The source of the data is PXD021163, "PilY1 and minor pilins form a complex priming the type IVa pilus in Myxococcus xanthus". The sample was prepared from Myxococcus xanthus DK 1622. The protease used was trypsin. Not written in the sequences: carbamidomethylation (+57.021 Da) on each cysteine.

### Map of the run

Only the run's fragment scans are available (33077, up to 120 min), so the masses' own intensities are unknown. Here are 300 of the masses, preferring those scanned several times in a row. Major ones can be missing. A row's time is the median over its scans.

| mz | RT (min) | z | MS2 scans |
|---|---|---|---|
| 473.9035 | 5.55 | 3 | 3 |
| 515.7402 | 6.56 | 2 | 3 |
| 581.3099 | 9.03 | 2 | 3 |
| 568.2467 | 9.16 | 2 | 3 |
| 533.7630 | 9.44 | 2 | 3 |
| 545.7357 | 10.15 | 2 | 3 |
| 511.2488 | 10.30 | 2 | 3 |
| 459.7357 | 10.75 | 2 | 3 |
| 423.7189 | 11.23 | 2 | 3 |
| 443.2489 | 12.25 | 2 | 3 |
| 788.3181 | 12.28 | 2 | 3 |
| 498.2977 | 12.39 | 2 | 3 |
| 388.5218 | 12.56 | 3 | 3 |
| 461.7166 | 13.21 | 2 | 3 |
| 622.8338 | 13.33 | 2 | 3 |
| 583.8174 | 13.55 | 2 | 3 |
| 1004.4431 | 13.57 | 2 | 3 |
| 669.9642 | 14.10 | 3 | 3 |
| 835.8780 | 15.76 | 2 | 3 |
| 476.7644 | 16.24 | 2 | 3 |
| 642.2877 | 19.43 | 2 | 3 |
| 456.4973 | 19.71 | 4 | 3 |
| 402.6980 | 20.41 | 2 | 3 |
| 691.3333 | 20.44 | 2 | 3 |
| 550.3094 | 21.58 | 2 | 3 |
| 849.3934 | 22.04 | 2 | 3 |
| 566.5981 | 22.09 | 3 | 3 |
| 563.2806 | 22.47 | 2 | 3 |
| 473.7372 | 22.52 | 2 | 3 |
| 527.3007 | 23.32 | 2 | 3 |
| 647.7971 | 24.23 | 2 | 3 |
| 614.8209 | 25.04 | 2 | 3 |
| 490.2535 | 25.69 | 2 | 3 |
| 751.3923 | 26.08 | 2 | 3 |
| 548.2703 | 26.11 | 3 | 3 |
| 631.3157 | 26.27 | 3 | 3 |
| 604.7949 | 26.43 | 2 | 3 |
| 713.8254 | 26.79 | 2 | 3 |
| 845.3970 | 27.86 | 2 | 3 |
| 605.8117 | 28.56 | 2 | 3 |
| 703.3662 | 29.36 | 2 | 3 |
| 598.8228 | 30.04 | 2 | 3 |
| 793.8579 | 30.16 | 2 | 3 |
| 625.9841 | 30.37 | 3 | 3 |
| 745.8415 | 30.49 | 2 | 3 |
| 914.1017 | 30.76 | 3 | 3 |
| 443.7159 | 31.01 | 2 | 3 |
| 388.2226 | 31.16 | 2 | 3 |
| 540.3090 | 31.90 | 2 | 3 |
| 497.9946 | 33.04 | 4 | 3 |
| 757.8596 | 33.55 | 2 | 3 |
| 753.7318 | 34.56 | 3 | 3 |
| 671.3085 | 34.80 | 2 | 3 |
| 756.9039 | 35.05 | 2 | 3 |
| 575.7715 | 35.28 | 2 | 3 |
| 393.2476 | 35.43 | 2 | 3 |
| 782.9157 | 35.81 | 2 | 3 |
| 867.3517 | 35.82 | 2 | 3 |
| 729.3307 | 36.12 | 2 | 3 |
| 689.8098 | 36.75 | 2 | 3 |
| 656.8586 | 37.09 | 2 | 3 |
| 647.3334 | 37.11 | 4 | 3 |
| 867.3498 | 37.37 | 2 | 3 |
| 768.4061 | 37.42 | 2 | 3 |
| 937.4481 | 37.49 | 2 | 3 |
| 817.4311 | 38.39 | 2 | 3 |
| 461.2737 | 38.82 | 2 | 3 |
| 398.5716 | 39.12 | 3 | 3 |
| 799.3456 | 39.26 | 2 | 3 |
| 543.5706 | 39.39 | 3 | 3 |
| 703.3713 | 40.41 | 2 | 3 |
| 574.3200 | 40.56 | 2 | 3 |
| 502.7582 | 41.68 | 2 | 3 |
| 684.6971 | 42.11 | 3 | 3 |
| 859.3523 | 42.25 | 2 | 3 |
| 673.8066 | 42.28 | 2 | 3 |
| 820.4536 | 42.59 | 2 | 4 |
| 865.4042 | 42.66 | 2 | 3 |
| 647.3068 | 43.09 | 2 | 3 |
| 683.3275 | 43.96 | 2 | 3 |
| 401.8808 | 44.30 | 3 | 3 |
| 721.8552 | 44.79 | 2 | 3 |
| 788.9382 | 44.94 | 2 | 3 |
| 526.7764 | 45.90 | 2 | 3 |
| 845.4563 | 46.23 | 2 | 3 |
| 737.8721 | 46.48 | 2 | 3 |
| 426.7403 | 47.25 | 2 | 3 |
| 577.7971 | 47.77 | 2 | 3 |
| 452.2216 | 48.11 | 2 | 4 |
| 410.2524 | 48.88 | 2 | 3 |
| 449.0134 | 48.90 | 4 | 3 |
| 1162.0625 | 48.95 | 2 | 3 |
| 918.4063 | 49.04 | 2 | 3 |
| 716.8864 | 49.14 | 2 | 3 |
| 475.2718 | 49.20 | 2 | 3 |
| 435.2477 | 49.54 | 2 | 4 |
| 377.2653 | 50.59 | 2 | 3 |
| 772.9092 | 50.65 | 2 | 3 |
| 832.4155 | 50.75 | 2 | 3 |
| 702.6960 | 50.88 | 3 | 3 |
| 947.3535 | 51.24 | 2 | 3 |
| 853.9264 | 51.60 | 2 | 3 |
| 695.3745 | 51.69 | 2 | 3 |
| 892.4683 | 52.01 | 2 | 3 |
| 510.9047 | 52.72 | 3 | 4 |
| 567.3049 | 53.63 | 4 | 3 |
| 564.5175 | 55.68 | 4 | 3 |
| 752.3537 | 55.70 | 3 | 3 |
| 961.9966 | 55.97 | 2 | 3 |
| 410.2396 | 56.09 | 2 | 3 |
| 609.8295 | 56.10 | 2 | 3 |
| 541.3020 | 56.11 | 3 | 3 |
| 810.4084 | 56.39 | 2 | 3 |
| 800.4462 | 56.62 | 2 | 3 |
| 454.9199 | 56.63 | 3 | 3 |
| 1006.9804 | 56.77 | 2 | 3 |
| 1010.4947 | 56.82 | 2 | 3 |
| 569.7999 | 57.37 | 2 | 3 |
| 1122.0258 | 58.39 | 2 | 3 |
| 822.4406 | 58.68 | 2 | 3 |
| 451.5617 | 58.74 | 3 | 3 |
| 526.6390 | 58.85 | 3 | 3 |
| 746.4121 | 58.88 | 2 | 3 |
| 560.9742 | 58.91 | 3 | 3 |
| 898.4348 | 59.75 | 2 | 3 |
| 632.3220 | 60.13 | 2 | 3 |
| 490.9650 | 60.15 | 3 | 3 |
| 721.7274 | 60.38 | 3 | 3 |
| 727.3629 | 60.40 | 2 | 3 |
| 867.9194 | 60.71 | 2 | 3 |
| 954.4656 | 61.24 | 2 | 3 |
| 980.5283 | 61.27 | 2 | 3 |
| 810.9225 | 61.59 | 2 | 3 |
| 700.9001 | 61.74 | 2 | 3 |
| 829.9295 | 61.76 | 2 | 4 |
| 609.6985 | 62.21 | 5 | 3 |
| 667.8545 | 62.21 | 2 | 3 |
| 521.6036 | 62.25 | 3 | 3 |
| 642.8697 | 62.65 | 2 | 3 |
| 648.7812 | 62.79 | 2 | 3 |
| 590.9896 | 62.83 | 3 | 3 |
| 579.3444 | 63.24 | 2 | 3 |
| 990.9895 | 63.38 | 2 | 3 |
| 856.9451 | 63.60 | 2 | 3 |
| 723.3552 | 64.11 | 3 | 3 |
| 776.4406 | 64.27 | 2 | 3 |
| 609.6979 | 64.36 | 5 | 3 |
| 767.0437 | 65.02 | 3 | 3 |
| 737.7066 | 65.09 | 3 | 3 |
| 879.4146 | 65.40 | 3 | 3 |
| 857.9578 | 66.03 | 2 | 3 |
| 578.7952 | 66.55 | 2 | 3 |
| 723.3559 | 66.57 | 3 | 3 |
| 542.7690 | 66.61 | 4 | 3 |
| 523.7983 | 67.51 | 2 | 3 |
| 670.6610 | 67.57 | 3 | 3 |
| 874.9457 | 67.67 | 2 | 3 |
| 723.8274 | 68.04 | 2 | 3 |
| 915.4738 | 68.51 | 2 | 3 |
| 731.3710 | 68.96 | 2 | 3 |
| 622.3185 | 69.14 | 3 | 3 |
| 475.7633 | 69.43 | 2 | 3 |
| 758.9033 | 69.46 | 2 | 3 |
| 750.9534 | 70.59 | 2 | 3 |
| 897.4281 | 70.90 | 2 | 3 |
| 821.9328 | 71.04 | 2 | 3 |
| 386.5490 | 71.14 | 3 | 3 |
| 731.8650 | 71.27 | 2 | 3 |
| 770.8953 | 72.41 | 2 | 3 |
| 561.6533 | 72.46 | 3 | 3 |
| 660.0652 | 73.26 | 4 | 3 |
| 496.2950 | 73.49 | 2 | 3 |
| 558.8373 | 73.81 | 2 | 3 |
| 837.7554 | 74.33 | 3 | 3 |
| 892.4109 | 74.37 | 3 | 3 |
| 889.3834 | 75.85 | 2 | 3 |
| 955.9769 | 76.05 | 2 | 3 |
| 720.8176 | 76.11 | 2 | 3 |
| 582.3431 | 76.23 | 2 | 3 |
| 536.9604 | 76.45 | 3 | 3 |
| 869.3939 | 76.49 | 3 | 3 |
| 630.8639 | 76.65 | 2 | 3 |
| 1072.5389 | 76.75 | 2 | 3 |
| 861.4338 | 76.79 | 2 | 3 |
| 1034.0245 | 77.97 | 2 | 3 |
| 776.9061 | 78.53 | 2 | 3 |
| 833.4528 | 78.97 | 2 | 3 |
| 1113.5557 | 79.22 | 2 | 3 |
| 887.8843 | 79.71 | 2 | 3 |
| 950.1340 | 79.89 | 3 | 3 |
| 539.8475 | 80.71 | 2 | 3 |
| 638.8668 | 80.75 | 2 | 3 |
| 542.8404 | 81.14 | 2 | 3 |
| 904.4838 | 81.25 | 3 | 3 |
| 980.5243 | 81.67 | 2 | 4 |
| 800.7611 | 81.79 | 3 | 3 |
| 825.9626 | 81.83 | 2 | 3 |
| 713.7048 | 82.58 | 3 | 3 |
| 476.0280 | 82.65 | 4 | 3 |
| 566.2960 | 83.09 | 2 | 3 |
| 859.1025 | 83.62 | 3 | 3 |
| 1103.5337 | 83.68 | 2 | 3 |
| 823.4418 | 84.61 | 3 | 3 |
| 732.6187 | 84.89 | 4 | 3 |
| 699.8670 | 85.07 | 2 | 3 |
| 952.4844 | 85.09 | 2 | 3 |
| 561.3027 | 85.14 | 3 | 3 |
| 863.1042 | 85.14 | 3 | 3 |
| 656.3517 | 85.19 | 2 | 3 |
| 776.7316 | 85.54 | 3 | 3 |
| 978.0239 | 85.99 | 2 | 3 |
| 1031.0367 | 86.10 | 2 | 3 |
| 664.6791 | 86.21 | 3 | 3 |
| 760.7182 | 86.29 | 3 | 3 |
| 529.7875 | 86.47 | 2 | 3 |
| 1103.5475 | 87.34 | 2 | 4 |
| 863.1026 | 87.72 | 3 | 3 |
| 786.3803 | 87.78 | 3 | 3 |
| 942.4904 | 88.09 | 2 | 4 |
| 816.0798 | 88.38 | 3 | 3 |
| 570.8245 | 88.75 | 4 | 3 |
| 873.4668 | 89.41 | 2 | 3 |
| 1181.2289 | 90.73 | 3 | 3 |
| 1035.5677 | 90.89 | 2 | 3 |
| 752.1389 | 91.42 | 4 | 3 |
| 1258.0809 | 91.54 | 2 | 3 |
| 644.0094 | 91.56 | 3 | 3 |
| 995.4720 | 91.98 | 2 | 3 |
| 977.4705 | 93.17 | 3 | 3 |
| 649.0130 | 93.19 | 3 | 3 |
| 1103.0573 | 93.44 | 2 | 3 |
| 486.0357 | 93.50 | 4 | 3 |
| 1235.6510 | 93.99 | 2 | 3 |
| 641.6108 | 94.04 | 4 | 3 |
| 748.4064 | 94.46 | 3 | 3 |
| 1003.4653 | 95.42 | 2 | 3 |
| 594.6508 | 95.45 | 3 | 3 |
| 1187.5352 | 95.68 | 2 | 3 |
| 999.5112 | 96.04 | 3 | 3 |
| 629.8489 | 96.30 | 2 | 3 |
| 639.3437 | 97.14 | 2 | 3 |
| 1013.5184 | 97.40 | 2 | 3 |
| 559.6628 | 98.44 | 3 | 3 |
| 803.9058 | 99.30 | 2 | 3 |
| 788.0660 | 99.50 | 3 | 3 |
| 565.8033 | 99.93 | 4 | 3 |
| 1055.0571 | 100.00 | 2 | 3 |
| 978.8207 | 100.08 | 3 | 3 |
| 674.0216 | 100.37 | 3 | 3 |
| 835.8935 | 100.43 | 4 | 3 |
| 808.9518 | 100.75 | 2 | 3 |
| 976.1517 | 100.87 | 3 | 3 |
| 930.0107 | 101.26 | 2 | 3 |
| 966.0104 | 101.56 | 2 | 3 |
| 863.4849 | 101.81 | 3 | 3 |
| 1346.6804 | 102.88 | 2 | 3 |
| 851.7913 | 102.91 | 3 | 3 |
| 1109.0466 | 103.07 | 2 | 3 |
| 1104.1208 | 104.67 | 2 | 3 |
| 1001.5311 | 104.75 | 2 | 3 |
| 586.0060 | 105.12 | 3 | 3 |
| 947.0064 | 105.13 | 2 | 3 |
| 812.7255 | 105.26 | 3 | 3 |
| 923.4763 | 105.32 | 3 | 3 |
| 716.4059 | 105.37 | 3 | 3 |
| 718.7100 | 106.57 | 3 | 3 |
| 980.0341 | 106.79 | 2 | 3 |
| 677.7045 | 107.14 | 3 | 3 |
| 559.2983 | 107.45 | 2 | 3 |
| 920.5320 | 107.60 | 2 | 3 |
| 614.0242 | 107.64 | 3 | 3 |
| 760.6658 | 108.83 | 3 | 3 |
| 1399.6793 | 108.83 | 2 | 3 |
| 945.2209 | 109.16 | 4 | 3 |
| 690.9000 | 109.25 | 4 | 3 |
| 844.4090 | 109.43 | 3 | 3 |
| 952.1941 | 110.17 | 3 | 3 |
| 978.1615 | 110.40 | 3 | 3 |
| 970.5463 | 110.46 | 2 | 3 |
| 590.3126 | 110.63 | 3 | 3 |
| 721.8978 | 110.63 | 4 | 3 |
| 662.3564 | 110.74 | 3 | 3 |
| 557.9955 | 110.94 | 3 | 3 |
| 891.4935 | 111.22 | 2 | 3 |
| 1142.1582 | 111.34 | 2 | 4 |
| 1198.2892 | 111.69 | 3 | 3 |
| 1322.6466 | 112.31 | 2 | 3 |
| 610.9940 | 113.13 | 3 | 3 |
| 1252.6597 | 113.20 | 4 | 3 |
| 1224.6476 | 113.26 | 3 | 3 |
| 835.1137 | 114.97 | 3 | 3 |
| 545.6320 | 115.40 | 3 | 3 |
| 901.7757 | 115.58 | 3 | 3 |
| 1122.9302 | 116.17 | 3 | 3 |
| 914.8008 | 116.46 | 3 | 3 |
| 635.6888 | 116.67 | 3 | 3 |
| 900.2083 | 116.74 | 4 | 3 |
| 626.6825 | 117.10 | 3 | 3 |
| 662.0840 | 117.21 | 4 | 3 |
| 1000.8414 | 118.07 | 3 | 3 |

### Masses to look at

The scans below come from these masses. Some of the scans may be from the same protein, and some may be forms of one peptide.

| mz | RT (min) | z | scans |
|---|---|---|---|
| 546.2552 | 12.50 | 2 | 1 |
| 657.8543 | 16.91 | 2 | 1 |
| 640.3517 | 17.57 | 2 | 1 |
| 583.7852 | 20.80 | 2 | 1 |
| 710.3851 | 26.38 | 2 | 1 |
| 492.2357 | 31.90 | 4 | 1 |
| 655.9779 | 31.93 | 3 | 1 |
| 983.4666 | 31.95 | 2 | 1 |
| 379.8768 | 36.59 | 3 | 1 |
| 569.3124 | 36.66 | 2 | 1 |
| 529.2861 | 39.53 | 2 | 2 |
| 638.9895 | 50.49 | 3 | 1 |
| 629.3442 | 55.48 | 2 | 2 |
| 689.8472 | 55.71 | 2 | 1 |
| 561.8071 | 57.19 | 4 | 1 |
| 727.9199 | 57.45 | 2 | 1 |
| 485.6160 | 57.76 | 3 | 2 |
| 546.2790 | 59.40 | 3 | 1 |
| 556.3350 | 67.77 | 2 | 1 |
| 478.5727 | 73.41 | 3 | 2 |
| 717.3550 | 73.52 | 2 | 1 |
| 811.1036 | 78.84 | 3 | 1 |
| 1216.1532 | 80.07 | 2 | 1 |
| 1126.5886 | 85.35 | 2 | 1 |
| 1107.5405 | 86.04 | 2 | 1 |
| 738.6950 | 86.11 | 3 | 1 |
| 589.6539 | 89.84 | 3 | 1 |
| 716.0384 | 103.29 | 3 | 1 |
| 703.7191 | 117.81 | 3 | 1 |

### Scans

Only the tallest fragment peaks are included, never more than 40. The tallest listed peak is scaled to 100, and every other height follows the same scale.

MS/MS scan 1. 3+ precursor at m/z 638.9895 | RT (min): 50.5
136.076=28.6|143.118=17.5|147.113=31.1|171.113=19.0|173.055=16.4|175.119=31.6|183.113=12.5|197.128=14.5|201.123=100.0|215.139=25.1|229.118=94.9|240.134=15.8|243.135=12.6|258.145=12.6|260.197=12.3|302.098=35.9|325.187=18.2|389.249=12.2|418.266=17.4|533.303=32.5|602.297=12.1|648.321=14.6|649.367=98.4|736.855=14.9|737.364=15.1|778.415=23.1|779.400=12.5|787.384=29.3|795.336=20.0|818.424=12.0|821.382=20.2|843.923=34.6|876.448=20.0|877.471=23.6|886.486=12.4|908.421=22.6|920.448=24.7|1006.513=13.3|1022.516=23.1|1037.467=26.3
What each peak is:
147.113	y1
260.197	y2
418.266	y4
648.321	y6
818.424	y8
1022.516	y10
736.855	y14^2+
787.384	y15^2+
843.923	y16^2+
229.118	b2
258.145	y5-H2O^2+
201.123	a2
143.118	int AV-CO
171.113	int AV
197.128	int IT-H2O
215.139	int IT
243.135	int EI
302.098	int DDA
Plausible peptides:
1. VEITAQNHGFAVDDASLK 99%
From: Carbamoyl phosphate synthase small chain (carA, Q1D6L7)

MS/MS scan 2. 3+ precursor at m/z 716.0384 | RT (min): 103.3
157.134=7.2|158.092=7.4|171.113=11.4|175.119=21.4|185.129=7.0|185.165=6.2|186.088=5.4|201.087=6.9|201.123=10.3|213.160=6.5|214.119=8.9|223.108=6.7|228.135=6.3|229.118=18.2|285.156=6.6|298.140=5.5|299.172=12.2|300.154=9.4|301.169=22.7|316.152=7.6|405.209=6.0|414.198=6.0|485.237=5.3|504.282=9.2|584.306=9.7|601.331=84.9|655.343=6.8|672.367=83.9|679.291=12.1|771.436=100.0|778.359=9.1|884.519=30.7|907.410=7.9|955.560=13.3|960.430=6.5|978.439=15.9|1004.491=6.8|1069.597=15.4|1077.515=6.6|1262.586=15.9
What each peak is:
175.119	y1
405.209	y3
504.282	y4
601.331	y5
301.169	y5^2+
672.367	y6
771.436	y7
884.519	y8
955.560	y9
1069.597	y10
229.118	b2
316.152	b3
679.291	b6
778.359	b7
907.410	b8
978.439	b9
1077.515	b10
1262.586	b12
158.092	y1-NH3
584.306	y5-NH3
655.343	y6-NH3
298.140	b3-H2O
960.430	b9-H2O
201.123	a2
157.134	int AL-CO
171.113	int AV
185.129	int AL
185.165	int LV-CO
186.088	int NA
201.087	int EA
213.160	int LV
214.119	int VN
285.156	int AVN
299.172	int NAL
300.154	int EAV
414.198	int EAVN
Plausible peptides:
1. LDSYEAVEAVNALVAPVTER 99%
From: Uncharacterized protein (MXAN_3383, Q1D6Z3)

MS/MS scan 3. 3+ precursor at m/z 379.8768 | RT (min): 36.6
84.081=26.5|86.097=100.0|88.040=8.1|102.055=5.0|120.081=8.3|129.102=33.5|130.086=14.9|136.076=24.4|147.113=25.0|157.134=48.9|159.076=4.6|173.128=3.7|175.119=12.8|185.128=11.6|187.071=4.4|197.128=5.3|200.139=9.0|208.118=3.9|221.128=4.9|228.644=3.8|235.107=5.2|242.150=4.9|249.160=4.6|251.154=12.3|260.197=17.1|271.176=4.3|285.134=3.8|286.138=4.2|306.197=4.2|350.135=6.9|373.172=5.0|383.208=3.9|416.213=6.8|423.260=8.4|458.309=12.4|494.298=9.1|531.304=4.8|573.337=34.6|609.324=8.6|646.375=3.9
What each peak is:
147.113	y1
260.197	y2
423.260	y3
494.298	y4
609.324	y5
200.139	b2
416.213	b4
129.102	y1-H2O
130.086	y1-NH3
159.076	int DA-CO
187.071	int DA
235.107	int AY
350.135	int DAY
84.081	imm. K-NH3
86.097	imm. L/I
88.040	imm. D
102.055	imm. E
136.076	imm. Y
Plausible peptides:
1. AKESLDAYLK 99%
From: Carbamoyl phosphate synthase small chain (carA, Q1D6L7)

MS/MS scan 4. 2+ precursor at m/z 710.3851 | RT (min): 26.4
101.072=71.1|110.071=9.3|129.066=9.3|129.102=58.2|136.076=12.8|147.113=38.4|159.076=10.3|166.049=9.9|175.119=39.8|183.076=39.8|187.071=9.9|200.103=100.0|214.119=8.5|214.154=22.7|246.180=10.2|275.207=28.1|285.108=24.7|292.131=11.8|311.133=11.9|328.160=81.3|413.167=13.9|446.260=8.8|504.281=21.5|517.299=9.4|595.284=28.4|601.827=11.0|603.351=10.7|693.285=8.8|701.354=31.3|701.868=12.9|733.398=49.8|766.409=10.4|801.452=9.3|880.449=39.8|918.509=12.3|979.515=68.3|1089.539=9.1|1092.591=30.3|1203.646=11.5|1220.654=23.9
What each peak is:
147.113	y1
275.207	y2
504.281	y4
603.351	y5
766.409	y6
880.449	y7
979.515	y8
1092.591	y9
1220.654	y10
200.103	b2
328.160	b3
129.102	y1-H2O
1203.646	y10-NH3
601.827	y10-H2O^2+
183.076	b2-NH3
311.133	b3-NH3
701.868	precursor-NH3^2+
214.119	int VN
101.072	imm. Q
136.076	imm. Y
Plausible peptides:
1. AQQIVNYVNDKK 99%
From: Protein translocase subunit SecD (secD, Q1D3B6)

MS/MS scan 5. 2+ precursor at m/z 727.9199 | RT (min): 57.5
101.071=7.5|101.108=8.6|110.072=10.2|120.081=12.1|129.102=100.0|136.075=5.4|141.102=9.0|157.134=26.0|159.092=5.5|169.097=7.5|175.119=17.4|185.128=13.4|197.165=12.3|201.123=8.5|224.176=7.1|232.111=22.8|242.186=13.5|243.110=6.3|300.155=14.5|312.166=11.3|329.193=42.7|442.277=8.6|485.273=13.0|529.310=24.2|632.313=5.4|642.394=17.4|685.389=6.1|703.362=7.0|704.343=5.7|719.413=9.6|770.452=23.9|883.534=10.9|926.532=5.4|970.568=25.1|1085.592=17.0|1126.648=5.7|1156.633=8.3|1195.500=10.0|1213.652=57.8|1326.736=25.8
What each peak is:
175.119	y1
329.193	y3
442.277	y4
529.310	y5
642.394	y6
770.452	y7
883.534	y8
970.568	y9
1085.592	y10
1156.633	y11
1213.652	y12
1326.736	y13
242.186	b2
485.273	b5
685.389	b7
926.532	b9
1126.648	b11
312.166	y3-NH3
224.176	b2-H2O
101.108	a1
719.413	precursor-NH3^2+
201.123	int SI
101.071	imm. Q
Plausible peptides:
1. KLGADSIQISLPGR 99%
From: Protein translocase subunit SecD (secD, Q1D3B6)

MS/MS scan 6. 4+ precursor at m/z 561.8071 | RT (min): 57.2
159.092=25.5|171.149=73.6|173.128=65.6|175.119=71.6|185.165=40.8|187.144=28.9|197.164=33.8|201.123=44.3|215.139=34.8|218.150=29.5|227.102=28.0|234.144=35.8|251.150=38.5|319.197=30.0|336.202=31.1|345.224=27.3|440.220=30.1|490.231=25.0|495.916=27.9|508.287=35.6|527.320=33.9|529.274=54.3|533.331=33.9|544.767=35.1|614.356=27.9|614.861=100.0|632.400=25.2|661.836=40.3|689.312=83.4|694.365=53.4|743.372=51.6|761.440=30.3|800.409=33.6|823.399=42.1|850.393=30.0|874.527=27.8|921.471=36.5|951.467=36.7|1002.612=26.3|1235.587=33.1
What each peak is:
218.150	y2
319.197	y3
533.331	y5
632.400	y6
761.440	y7
874.527	y8
1002.612	y9
614.861	y11^2+
527.320	b5
614.356	b6
800.409	b8
201.123	y2-NH3
Plausible peptides:
1. KLGEVSADTDPEKLEVTLTAK 99%
From: Protein translocase subunit SecD (secD, Q1D3B6)

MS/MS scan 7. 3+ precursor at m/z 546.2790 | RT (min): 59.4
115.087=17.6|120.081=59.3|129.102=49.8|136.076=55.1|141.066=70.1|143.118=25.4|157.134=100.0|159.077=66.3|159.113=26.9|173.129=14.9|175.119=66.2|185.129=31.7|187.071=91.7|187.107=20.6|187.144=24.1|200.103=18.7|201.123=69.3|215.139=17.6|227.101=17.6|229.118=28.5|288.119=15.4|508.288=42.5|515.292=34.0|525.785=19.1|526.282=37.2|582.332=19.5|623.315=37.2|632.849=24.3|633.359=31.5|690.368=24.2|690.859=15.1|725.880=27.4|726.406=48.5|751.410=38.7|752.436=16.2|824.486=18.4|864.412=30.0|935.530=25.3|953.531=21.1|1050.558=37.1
What each peak is:
175.119	y1
508.288	y4
623.315	y5
751.410	y6
935.530	y8
1050.558	y9
525.785	y9^2+
632.849	y11^2+
690.368	y12^2+
725.880	y13^2+
187.071	b2
159.077	a2
157.134	int AL-CO
185.129	int AL
187.144	int TL-CO
201.123	int LD-CO
215.139	int TL
229.118	int LD
288.119	int ADT
136.076	imm. Y
Plausible peptides:
1. ADADTLDALKDGIYR 99%
From: Uncharacterized protein (MXAN_3383, Q1D6Z3)

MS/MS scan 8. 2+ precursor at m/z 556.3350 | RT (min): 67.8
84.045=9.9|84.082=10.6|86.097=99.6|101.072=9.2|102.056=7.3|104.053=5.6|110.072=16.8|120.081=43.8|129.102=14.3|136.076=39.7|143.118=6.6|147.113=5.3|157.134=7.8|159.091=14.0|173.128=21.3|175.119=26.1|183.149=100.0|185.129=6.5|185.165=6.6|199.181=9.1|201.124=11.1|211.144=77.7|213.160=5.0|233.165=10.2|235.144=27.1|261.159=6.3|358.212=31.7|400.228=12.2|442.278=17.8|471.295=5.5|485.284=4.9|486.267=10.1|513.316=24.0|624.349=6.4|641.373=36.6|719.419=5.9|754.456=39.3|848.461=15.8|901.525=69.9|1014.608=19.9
What each peak is:
175.119	y1
442.278	y4
513.316	y5
641.373	y6
754.456	y7
901.525	y8
1014.608	y9
211.144	b2
358.212	b3
471.295	b4
624.349	y6-NH3
183.149	a2
233.165	int LF-CO
261.159	int LF
84.045	imm. Q-NH3
86.097	imm. L/I
101.072	imm. Q
120.081	imm. F
Plausible peptides:
1. PLFLQAGPIR 99%
From: Uncharacterized protein (MXAN_3383, Q1D6Z3)

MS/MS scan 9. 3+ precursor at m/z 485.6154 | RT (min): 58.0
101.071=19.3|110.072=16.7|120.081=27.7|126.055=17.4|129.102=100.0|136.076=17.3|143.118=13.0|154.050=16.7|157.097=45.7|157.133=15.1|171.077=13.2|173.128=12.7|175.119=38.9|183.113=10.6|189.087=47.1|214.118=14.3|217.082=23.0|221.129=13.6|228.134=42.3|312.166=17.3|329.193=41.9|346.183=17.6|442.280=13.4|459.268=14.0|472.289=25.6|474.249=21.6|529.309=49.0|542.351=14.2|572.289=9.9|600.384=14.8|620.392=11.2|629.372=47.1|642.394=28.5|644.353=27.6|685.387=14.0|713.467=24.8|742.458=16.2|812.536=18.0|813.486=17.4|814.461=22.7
Same neutral mass as scan 5, in a different charge state. The peaks in common include that scan's b7, y1, y3, y4, y5 and y6.
What each peak is:
175.119	y1
329.193	y3
442.280	y4
529.309	y5
642.394	y6
685.387	b7
312.166	y3-NH3
101.071	imm. Q
Plausible peptides:
1. KLGADSIQISLPGR 90%
From: Protein translocase subunit SecD (secD, Q1D3B6)
Likely co-fragmented peptide: GVALGLLGNR (2+), giving b2 157.097, b3 228.134, y3 346.183, y4 459.268, y6 629.372, y7 742.458

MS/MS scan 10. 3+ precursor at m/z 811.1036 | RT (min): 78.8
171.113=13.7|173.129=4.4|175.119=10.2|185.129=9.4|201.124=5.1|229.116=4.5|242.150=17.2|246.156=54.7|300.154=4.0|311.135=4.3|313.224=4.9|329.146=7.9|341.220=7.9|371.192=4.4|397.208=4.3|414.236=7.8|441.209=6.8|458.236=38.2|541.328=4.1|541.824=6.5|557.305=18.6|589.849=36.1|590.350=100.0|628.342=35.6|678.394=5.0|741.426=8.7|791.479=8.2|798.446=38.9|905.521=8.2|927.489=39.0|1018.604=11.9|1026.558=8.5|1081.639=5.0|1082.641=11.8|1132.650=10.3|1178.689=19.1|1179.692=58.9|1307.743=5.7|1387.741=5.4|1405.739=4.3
What each peak is:
175.119	y1
246.156	y2
458.236	y4
557.305	y5
628.342	y6
741.426	y7
798.446	y8
927.489	y9
1026.558	y10
171.113	b2
242.150	b3
341.220	b4
678.394	b7
791.479	b8
905.521	b9
1018.604	b10
1132.650	b11
1405.739	b14
441.209	y4-NH3
1387.741	b14-H2O
313.224	a4
173.129	int VT-CO
185.129	int LA
201.124	int VT
300.154	int EGL
371.192	int EGLA
Plausible peptides:
1. GLAVVTHINLNDGTVEGLAVPDAR 99%
From: Carbamoyl phosphate synthase small chain (carA, Q1D6L7)

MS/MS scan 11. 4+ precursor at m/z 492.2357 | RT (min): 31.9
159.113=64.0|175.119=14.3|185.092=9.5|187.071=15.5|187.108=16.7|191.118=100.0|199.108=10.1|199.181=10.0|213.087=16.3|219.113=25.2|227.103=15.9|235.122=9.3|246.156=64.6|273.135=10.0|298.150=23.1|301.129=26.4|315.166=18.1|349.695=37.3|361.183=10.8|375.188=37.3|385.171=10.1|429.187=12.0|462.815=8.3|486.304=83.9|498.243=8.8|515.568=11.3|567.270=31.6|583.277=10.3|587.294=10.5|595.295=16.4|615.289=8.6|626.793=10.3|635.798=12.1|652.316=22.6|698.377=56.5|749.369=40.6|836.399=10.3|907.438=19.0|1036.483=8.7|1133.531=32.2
What each peak is:
175.119	y1
246.156	y2
361.183	y3
498.243	y4
595.295	y5
298.150	y5^2+
652.316	y6
749.369	y7
375.188	y7^2+
836.399	y8
907.438	y9
1036.483	y10
1133.531	y11
567.270	y11^2+
635.798	y12^2+
583.277	y16^3+
219.113	b2
626.793	y12-H2O^2+
191.118	a2
159.113	int SV-CO
185.092	int SP
187.071	int DA
187.108	int SV
199.108	int PE-CO
227.103	int PE
273.135	int YH-CO
301.129	int YH
315.166	int SVQ
385.171	int PEAS
429.187	int QYH
Plausible peptides:
1. AFSVQYHPEASPGPHDAR 99%
From: Carbamoyl phosphate synthase small chain (carA, Q1D6L7)

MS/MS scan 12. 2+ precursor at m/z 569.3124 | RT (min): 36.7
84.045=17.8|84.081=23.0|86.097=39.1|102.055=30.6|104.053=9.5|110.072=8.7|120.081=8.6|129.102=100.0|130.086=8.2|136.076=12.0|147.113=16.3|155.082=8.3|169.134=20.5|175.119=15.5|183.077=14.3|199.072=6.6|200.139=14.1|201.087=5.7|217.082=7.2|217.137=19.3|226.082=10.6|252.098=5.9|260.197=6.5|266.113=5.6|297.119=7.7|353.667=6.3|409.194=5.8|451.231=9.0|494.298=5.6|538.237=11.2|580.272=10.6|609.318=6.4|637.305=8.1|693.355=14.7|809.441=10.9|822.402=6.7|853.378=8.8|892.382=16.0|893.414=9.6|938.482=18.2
Same neutral mass as scan 3, at another charge and at about the same time. The peaks in common include scan 3's b2, y1, y2, y4 and y5.
What each peak is:
147.113	y1
260.197	y2
494.298	y4
609.318	y5
809.441	y7
938.482	y8
200.139	b2
129.102	y1-H2O
130.086	y1-NH3
84.045	imm. E-H2O
84.081	imm. K-NH3
86.097	imm. L/I
102.055	imm. E
136.076	imm. Y
Plausible peptides:
1. AKESLDAYLK 99%
From: Carbamoyl phosphate synthase small chain (carA, Q1D6L7)
Likely co-fragmented peptide: ENAELEFER (2+), giving y1 175.119, y3 451.231, y4 580.272, y5 693.355, y6 822.402

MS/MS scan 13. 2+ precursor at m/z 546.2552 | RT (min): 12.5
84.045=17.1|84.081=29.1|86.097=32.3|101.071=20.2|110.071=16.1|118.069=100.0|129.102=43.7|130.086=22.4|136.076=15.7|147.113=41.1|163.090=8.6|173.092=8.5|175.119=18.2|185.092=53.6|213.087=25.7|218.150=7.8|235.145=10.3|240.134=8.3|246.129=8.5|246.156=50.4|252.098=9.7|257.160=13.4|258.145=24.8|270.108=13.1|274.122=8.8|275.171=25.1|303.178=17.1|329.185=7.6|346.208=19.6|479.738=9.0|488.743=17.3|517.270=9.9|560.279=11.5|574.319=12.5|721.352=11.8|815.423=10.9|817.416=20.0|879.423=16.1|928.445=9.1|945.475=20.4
What each peak is:
147.113	y1
275.171	y2
574.319	y5
721.352	y6
879.423	y8
488.743	y9^2+
213.087	b2
270.108	b3
129.102	y1-H2O
130.086	y1-NH3
257.160	y2-H2O
258.145	y2-NH3
815.423	y8-CH4SO
479.738	y9-H2O^2+
252.098	b3-H2O
185.092	a2
84.045	imm. Q-NH3
84.081	imm. K-NH3
86.097	imm. L/I
101.071	imm. Q
Plausible peptides:
1. DPGTM(+15.99)DAIQK 98%
From: Protein translocase subunit SecD (secD, Q1D3B6)

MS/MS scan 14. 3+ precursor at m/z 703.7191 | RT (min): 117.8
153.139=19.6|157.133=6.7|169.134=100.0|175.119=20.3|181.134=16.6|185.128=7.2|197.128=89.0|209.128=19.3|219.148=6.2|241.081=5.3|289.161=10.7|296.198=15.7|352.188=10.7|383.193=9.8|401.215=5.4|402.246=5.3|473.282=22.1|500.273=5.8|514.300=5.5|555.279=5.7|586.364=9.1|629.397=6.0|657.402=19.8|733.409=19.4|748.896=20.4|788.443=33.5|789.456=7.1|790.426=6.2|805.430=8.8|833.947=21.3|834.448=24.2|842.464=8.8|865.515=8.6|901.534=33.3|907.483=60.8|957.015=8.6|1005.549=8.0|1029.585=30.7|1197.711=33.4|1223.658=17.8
What each peak is:
175.119	y1
289.161	y3
402.246	y4
473.282	y5
586.364	y6
657.402	y7
788.443	y8
901.534	y9
1029.585	y10
1223.658	y12
748.896	y14^2+
805.430	y15^2+
833.947	y16^2+
907.483	y17^2+
957.015	y18^2+
1005.549	y19^2+
197.128	b2
296.198	b3
169.134	a2
157.133	int AL-CO
185.128	int AL
401.215	int PVFG
514.300	int PVFGI
834.448	y16^2+ isotope
Plausible peptides:
1. VPVFGICLGHQIMALALGGR 99%
From: Carbamoyl phosphate synthase small chain (carA, Q1D6L7)

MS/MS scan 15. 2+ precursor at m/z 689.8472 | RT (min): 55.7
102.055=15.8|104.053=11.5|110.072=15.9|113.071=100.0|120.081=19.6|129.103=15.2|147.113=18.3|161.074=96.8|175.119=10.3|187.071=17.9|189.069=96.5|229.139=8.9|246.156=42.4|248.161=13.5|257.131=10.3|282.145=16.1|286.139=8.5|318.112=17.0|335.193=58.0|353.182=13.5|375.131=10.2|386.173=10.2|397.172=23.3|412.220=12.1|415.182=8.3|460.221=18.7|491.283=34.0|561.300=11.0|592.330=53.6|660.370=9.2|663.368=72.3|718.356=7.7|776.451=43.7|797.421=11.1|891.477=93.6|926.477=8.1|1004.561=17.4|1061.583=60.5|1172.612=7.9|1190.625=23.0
What each peak is:
147.113	y1
248.161	y2
335.193	y3
491.283	y5
592.330	y6
663.368	y7
776.451	y8
891.477	y9
1004.561	y10
1061.583	y11
1190.625	y12
189.069	b2
318.112	b3
375.131	b4
129.103	y1-H2O
1172.612	y12-H2O
161.074	a2
187.071	int EG
286.139	int GLD
415.182	int EGLD
102.055	imm. E
104.053	imm. M
Plausible peptides:
1. GMEGLDLATGVSTK 99%
From: Carbamoyl phosphate synthase small chain (carA, Q1D6L7)

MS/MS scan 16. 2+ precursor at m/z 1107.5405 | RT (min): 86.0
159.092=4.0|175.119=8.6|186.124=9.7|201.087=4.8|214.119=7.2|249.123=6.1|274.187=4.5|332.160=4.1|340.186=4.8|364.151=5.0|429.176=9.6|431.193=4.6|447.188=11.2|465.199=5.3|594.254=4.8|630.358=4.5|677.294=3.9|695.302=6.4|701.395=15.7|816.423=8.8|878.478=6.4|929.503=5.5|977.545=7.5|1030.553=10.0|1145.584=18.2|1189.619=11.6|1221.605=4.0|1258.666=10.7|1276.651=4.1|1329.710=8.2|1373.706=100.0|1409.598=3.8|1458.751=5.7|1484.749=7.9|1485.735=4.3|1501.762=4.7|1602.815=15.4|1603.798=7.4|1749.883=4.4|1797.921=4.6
What each peak is:
175.119	y1
274.187	y2
630.358	y6
878.478	y8
977.545	y9
1189.619	y11
1276.651	y12
1373.706	y13
1501.762	y14
1602.815	y15
1749.883	y16
201.087	b2
364.151	b3
465.199	b4
1484.749	y14-NH3
447.188	b4-H2O
594.254	b5-H2O
695.302	b6-H2O
249.123	int TF
Plausible peptides:
1. EAYTFTQPSPDVFTGLGEVR 99%
From: Carbamoyl phosphate synthase small chain (carA, Q1D6L7)

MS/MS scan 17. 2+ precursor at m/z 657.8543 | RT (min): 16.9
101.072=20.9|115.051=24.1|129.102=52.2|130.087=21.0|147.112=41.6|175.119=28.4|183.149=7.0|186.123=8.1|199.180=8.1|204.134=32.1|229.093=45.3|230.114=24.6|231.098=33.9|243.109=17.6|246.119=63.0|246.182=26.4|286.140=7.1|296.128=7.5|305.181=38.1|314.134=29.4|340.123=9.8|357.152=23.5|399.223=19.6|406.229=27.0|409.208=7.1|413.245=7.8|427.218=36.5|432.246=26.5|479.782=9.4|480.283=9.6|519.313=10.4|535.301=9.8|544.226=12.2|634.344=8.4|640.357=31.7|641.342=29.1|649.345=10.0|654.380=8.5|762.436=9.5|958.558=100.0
What each peak is:
147.112	y1
204.134	y2
305.181	y3
406.229	y4
519.313	y5
634.344	y6
762.436	y7
958.558	y9
479.782	y9^2+
115.051	b2
229.093	b3
357.152	b4
129.102	y1-H2O
130.087	y1-NH3
186.123	y2-H2O
535.301	y10-NH3^2+
340.123	b4-NH3
649.345	precursor-NH3^2+
243.109	int NQ
654.380	int PVKDLT
101.072	imm. Q
480.283	y9^2+ isotope
Plausible peptides:
1. GGNQPVKDLTTGK 99%
From: Carbamoyl phosphate synthase small chain (carA, Q1D6L7)

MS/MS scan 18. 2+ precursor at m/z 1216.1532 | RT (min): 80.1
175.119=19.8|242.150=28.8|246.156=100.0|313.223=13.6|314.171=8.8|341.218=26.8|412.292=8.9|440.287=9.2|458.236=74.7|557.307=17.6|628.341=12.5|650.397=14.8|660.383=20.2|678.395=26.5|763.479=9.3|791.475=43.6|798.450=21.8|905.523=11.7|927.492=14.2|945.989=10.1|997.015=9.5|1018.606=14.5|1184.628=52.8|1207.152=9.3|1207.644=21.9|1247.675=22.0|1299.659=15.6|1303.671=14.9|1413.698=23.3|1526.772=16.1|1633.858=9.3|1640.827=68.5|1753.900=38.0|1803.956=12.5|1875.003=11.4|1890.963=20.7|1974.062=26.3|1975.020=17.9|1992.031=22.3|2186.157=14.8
Same neutral mass as scan 10, at another charge. Shared peaks include that scan's b10, y1, y2, y4, y5, y6, y8 and y9.
What each peak is:
175.119	y1
246.156	y2
458.236	y4
557.307	y5
628.341	y6
798.450	y8
927.492	y9
1184.628	y12
1299.659	y13
1413.698	y14
1526.772	y15
1640.827	y16
1753.900	y17
1890.963	y18
945.989	y18^2+
1992.031	y19
242.150	b3
341.218	b4
440.287	b5
678.395	b7
791.475	b8
905.523	b9
1018.606	b10
1247.675	b12
1633.858	b16
1803.956	b18
1875.003	b19
1974.062	b20
2186.157	b22
660.383	b7-H2O
313.223	a4
412.292	a5
650.397	a7
763.479	a8
1207.152	precursor-H2O^2+
1207.644	precursor-NH3^2+
Plausible peptides:
1. GLAVVTHINLNDGTVEGLAVPDAR 99%
From: Carbamoyl phosphate synthase small chain (carA, Q1D6L7)

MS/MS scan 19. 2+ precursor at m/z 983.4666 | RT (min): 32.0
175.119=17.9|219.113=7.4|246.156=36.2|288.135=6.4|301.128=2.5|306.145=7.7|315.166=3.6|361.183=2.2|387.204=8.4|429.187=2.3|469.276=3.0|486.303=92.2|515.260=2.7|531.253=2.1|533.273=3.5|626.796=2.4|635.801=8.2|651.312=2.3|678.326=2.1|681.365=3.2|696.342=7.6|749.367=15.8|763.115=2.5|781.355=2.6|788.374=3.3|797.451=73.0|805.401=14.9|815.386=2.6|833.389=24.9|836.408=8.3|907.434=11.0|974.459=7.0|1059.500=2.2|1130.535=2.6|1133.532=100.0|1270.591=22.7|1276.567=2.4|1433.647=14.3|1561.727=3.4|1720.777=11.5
The same neutral mass as scan 11, at another charge and at about the same time. Recurring here: that scan's y1, y2, y3, y7, y8, y9, y11 and y12^2+.
What each peak is:
175.119	y1
246.156	y2
361.183	y3
749.367	y7
836.408	y8
907.434	y9
1133.532	y11
1270.591	y12
635.801	y12^2+
1433.647	y13
1561.727	y14
781.355	y14^2+
219.113	b2
306.145	b3
533.273	b5
696.342	b6
833.389	b7
1059.500	b9
1130.535	b10
1720.777	b16
626.796	y12-H2O^2+
288.135	b3-H2O
387.204	b4-H2O
515.260	b5-H2O
678.326	b6-H2O
815.386	b7-H2O
805.401	a7
974.459	precursor-H2O^2+
301.128	int YH
315.166	int SVQ
429.187	int QYH
Plausible peptides:
1. AFSVQYHPEASPGPHDAR 99%
From: Carbamoyl phosphate synthase small chain (carA, Q1D6L7)

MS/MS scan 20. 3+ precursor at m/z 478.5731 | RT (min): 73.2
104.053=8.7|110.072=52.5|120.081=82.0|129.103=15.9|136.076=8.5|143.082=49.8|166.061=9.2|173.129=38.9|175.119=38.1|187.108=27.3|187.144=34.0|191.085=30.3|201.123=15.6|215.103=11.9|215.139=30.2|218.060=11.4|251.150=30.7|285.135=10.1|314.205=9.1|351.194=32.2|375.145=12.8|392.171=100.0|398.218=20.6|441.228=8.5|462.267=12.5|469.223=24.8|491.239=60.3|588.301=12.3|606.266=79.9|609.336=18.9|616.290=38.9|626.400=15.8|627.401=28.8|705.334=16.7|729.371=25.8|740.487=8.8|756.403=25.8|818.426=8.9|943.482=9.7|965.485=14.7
What each peak is:
175.119	y1
392.171	y3
491.239	y4
606.266	y5
705.334	y6
818.426	y7
965.485	y8
469.223	b4
616.290	b5
729.371	b6
375.145	y3-NH3
191.085	a2
441.228	a4
187.108	int VD-CO
215.103	int VD
218.060	int GC
251.150	int LH
285.135	int HF
398.218	int LHF
104.053	imm. M
110.072	imm. H
120.081	imm. F
Plausible peptides:
1. SMLHFLVDVGCR 99%
From: Carbamoyl phosphate synthase small chain (carA, Q1D6L7)

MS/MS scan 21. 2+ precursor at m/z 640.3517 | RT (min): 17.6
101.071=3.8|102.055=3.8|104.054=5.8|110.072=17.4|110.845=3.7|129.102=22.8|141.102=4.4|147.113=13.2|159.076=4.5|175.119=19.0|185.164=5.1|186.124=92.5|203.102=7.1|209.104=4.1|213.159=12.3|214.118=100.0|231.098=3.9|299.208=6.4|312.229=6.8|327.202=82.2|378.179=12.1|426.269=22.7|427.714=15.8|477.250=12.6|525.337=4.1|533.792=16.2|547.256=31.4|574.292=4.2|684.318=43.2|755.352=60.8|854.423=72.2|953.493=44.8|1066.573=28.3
What each peak is:
175.119	y1
547.256	y5
684.318	y6
755.352	y7
378.179	y7^2+
854.423	y8
427.714	y8^2+
953.493	y9
477.250	y9^2+
1066.573	y10
533.792	y10^2+
214.118	b2
327.202	b3
426.269	b4
525.337	b5
186.124	a2
299.208	a3
185.164	int VL-CO
209.104	int AH
213.159	int VL
312.229	int VLV
110.072	imm. H
Plausible peptides:
1. NVLVVAHGNSNR 90%
From: 2,3-bisphosphoglycerate-dependent phosphoglycerate mutase (gpmA, Q1D101)

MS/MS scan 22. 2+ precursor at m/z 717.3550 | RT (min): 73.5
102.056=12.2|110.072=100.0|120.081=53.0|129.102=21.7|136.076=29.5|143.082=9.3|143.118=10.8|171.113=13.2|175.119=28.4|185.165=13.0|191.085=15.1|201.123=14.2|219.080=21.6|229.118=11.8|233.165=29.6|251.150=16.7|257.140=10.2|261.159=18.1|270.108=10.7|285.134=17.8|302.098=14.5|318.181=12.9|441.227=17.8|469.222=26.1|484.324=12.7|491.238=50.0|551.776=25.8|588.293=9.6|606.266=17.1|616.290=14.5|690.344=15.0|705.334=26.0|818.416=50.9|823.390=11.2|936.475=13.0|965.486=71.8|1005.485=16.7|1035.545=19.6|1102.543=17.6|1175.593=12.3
Same neutral mass as scan 20, at another charge and at about the same time. Shared peaks include scan 20's b4, b5, y1, y4, y5, y6, y7 and y8.
What each peak is:
175.119	y1
491.238	y4
606.266	y5
705.334	y6
818.416	y7
965.486	y8
1102.543	y9
551.776	y9^2+
219.080	b2
469.222	b4
616.290	b5
191.085	a2
441.227	a4
588.293	a5
233.165	int FL-CO
251.150	int LH
257.140	int HF-CO
261.159	int FL
285.134	int HF
110.072	imm. H
120.081	imm. F
Plausible peptides:
1. SMLHFLVDVGCR 99%
From: Carbamoyl phosphate synthase small chain (carA, Q1D6L7)

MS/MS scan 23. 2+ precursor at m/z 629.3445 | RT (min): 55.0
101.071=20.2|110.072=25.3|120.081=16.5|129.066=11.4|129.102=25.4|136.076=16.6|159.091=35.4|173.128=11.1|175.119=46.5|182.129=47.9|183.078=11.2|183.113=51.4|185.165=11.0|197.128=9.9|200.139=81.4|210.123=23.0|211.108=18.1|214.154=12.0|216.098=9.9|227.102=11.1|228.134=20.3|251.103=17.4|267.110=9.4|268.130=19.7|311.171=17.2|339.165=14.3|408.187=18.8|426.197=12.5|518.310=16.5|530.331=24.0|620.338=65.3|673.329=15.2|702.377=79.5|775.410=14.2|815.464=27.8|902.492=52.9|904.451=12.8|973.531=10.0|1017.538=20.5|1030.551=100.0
What each peak is:
175.119	y1
530.331	y4
702.377	y6
815.464	y7
902.492	y8
973.531	y9
1030.551	y10
228.134	b2
210.123	b2-H2O
211.108	b2-NH3
268.130	b3-NH3
339.165	b4-NH3
426.197	b5-NH3
101.071	a1
200.139	a2
620.338	precursor-H2O^2+
129.066	int GA
216.098	int GAS
Plausible peptides:
1. QVGASLGDELIR 99%
From: Protein translocase subunit SecD (secD, Q1D3B6)

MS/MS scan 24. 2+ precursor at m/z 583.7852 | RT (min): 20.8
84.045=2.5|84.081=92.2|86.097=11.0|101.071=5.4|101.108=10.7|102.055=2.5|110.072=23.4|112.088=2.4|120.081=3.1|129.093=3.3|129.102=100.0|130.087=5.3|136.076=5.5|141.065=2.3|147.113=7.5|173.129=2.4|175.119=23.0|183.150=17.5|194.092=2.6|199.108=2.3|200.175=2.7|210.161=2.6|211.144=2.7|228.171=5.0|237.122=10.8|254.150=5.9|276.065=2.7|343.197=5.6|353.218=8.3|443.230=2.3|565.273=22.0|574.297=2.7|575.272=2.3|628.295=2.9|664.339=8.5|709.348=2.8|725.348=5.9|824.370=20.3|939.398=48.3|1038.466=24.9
What each peak is:
175.119	y1
565.273	y5
664.339	y6
824.370	y7
939.398	y8
1038.466	y9
228.171	b2
343.197	b3
210.161	b2-H2O
211.144	b2-NH3
101.108	a1
200.175	a2
575.272	precursor-NH3^2+
84.045	imm. E-H2O
84.081	imm. K-NH3
102.055	imm. E
112.088	imm. R-NH3
120.081	imm. F
Plausible peptides:
1. KVDCVGGFER 99%
From: Uncharacterized protein (MXAN_3383, Q1D6Z3)

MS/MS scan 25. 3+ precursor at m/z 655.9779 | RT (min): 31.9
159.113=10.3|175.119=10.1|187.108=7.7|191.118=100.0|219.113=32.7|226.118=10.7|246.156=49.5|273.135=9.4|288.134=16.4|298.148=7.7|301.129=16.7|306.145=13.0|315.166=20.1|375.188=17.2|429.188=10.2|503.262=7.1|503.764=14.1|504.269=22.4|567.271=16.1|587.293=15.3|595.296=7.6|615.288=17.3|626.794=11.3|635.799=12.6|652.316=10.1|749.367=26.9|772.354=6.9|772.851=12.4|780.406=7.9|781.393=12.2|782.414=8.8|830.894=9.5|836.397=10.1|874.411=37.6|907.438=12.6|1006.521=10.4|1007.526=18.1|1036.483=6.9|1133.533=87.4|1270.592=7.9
The same neutral mass as scan 11, at another charge and at about the same time. Shared peaks include that scan's y7, y7^2+, y8, y9, y10, y11, y11^2+ and y12^2+.
What each peak is:
175.119	y1
246.156	y2
595.296	y5
298.148	y5^2+
652.316	y6
749.367	y7
375.188	y7^2+
836.397	y8
907.438	y9
1036.483	y10
1133.533	y11
567.271	y11^2+
1270.592	y12
635.799	y12^2+
830.894	y15^2+
874.411	y16^2+
219.113	b2
306.145	b3
626.794	y12-H2O^2+
772.354	y14-H2O^2+
772.851	y14-NH3^2+
288.134	b3-H2O
191.118	a2
159.113	int SV-CO
187.108	int SV
273.135	int YH-CO
301.129	int YH
315.166	int SVQ
429.188	int QYH
Plausible peptides:
1. AFSVQYHPEASPGPHDAR 99%
From: Carbamoyl phosphate synthase small chain (carA, Q1D6L7)

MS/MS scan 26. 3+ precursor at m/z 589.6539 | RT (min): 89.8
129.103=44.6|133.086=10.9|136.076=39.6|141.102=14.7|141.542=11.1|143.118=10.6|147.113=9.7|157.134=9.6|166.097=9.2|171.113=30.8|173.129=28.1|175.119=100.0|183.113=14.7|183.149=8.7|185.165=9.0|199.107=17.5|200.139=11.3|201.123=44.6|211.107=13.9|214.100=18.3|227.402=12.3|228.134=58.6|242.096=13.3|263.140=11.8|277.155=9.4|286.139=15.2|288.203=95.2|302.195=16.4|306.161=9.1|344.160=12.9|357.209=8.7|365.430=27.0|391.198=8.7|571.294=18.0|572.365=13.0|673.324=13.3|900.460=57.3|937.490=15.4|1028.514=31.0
What each peak is:
175.119	y1
306.161	y2
673.324	y5
900.460	y8
1028.514	y9
571.294	y10^2+
228.134	b2
211.107	b2-NH3
200.139	a2
286.139	int GLD
Plausible peptides:
1. LNLGLDLQGGIHMVMR 90%
From: Protein translocase subunit SecD (secD, Q1D3B6)

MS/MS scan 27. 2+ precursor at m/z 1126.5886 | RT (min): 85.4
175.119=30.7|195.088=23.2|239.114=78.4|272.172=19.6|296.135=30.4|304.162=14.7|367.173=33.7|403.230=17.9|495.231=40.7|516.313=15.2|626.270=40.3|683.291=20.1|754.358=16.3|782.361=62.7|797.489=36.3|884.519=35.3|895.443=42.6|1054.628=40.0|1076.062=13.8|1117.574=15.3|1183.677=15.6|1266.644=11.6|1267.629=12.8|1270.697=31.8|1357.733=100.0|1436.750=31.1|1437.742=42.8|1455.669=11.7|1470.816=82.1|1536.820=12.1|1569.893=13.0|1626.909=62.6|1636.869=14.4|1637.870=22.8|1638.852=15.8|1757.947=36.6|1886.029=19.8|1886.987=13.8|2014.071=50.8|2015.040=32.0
What each peak is:
175.119	y1
304.162	y2
403.230	y3
516.313	y4
797.489	y7
884.519	y8
1054.628	y10
1183.677	y11
1270.697	y12
1357.733	y13
1470.816	y14
1569.893	y15
1626.909	y16
1757.947	y17
2014.071	y20
1076.062	y21^2+
239.114	b2
296.135	b3
367.173	b4
495.231	b5
626.270	b6
683.291	b7
782.361	b8
895.443	b9
1117.574	precursor-H2O^2+
195.088	int HG
Plausible peptides:
1. THGAQMGVISSEGLSPLALVER 99%
From: Carbamoyl phosphate synthase small chain (carA, Q1D6L7)

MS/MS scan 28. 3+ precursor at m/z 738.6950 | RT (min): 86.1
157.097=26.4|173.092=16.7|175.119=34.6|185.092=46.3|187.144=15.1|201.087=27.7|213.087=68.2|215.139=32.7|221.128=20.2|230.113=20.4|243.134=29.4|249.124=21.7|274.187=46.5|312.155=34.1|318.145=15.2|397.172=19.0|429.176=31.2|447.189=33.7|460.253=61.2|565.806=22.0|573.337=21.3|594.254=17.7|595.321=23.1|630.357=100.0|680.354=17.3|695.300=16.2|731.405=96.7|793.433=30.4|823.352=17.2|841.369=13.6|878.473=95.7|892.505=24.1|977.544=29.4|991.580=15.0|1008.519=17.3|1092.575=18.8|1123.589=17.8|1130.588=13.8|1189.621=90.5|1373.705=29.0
Same neutral mass as scan 16, in a different charge state and at about the same time. Recurring here: that scan's b2, y1, y2, y6, y8, y9, y11 and y13.
What each peak is:
175.119	y1
274.187	y2
460.253	y4
573.337	y5
630.357	y6
731.405	y7
878.473	y8
977.544	y9
1092.575	y10
1189.621	y11
1373.705	y13
201.087	b2
841.369	b7
447.189	b4-H2O
594.254	b5-H2O
695.300	b6-H2O
173.092	a2
157.097	int PS-CO
185.092	int PS
213.087	int PD
221.128	int TF-CO
230.113	int TQ
249.124	int TF
312.155	int PDV
397.172	int PSPD
Plausible peptides:
1. EAYTFTQPSPDVFTGLGEVR 99%
From: Carbamoyl phosphate synthase small chain (carA, Q1D6L7)

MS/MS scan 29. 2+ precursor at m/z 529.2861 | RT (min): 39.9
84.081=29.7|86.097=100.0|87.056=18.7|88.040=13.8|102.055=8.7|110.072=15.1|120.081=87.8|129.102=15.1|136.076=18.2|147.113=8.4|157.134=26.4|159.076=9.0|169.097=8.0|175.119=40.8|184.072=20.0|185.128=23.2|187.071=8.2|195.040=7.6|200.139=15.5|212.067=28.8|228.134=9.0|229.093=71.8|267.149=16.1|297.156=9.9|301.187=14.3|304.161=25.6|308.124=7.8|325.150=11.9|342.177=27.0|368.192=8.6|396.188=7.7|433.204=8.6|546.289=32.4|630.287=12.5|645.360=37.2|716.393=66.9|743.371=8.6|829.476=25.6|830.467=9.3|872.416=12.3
What each peak is:
175.119	y1
304.161	y2
433.204	y3
546.289	y4
645.360	y5
716.393	y6
829.476	y7
229.093	b2
342.177	b3
212.067	b2-NH3
325.150	b3-NH3
396.188	b4-NH3
87.056	a1
157.134	int LA-CO
185.128	int LA
200.139	int NL-CO
228.134	int NL
86.097	imm. L/I
102.055	imm. E
Plausible peptides:
1. NNLAVLEER 99%
From: Protein translocase subunit SecD (secD, Q1D3B6)

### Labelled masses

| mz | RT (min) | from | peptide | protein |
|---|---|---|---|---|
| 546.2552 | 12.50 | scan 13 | DPGTM(+15.99)DAIQK | secD |
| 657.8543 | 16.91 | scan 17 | GGNQPVKDLTTGK | carA |
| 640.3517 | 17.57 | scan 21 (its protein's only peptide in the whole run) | NVLVVAHGNSNR | gpmA (rests on one peptide) |
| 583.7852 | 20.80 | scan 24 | KVDCVGGFER | Uncharacterized protein (Q1D6Z3) |
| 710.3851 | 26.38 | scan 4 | AQQIVNYVNDKK | secD |
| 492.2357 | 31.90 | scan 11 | AFSVQYHPEASPGPHDAR | carA |
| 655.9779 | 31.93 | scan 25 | AFSVQYHPEASPGPHDAR | carA |
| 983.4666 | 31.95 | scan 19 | AFSVQYHPEASPGPHDAR | carA |
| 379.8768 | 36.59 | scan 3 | AKESLDAYLK | carA |
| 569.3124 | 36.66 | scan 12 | AKESLDAYLK | carA |
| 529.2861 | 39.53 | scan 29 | NNLAVLEER | secD |
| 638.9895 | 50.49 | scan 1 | VEITAQNHGFAVDDASLK | carA |
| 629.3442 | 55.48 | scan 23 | QVGASLGDELIR | secD |
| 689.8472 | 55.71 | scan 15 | GMEGLDLATGVSTK | carA |
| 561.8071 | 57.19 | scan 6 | KLGEVSADTDPEKLEVTLTAK | secD |
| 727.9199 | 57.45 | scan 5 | KLGADSIQISLPGR | secD |
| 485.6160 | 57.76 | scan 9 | KLGADSIQISLPGR | secD |
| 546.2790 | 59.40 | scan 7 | ADADTLDALKDGIYR | Uncharacterized protein (Q1D6Z3) |
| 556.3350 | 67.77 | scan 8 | PLFLQAGPIR | Uncharacterized protein (Q1D6Z3) |
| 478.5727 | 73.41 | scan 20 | SMLHFLVDVGCR | carA |
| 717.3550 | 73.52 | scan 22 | SMLHFLVDVGCR | carA |
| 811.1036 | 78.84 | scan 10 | GLAVVTHINLNDGTVEGLAVPDAR | carA |
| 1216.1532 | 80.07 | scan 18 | GLAVVTHINLNDGTVEGLAVPDAR | carA |
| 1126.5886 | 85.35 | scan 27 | THGAQMGVISSEGLSPLALVER | carA |
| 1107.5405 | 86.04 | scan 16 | EAYTFTQPSPDVFTGLGEVR | carA |
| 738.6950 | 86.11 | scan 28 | EAYTFTQPSPDVFTGLGEVR | carA |
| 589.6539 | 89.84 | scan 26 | LNLGLDLQGGIHMVMR | secD |
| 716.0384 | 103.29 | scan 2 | LDSYEAVEAVNALVAPVTER | Uncharacterized protein (Q1D6Z3) |
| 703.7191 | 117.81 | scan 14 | VPVFGICLGHQIMALALGGR | carA |

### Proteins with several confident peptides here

- Scans 1, 3, 10, 11, 12, 14, 15, 16, 17, 18, 19, 20, 22, 25, 27 and 28: 10 peptides of Carbamoyl phosphate synthase small chain (carA, Q1D6L7). These scans cover residues 94-103, 124-145, 151-184, 203-214, 261-280 and 290-362 of its 374 residues.
- Scans 2, 7, 8 and 24: 4 peptides of Uncharacterized protein (MXAN_3383, Q1D6Z3). These scans cover residues 115-124, 128-142, 158-177 and 267-276 of its 357 residues.
- Scans 4, 5, 6, 9, 13, 23, 26 and 29: 7 peptides of Protein translocase subunit SecD (secD, Q1D3B6). These scans cover residues 39-47, 59-74, 89-130, 189-202 and 416-427 of its 590 residues.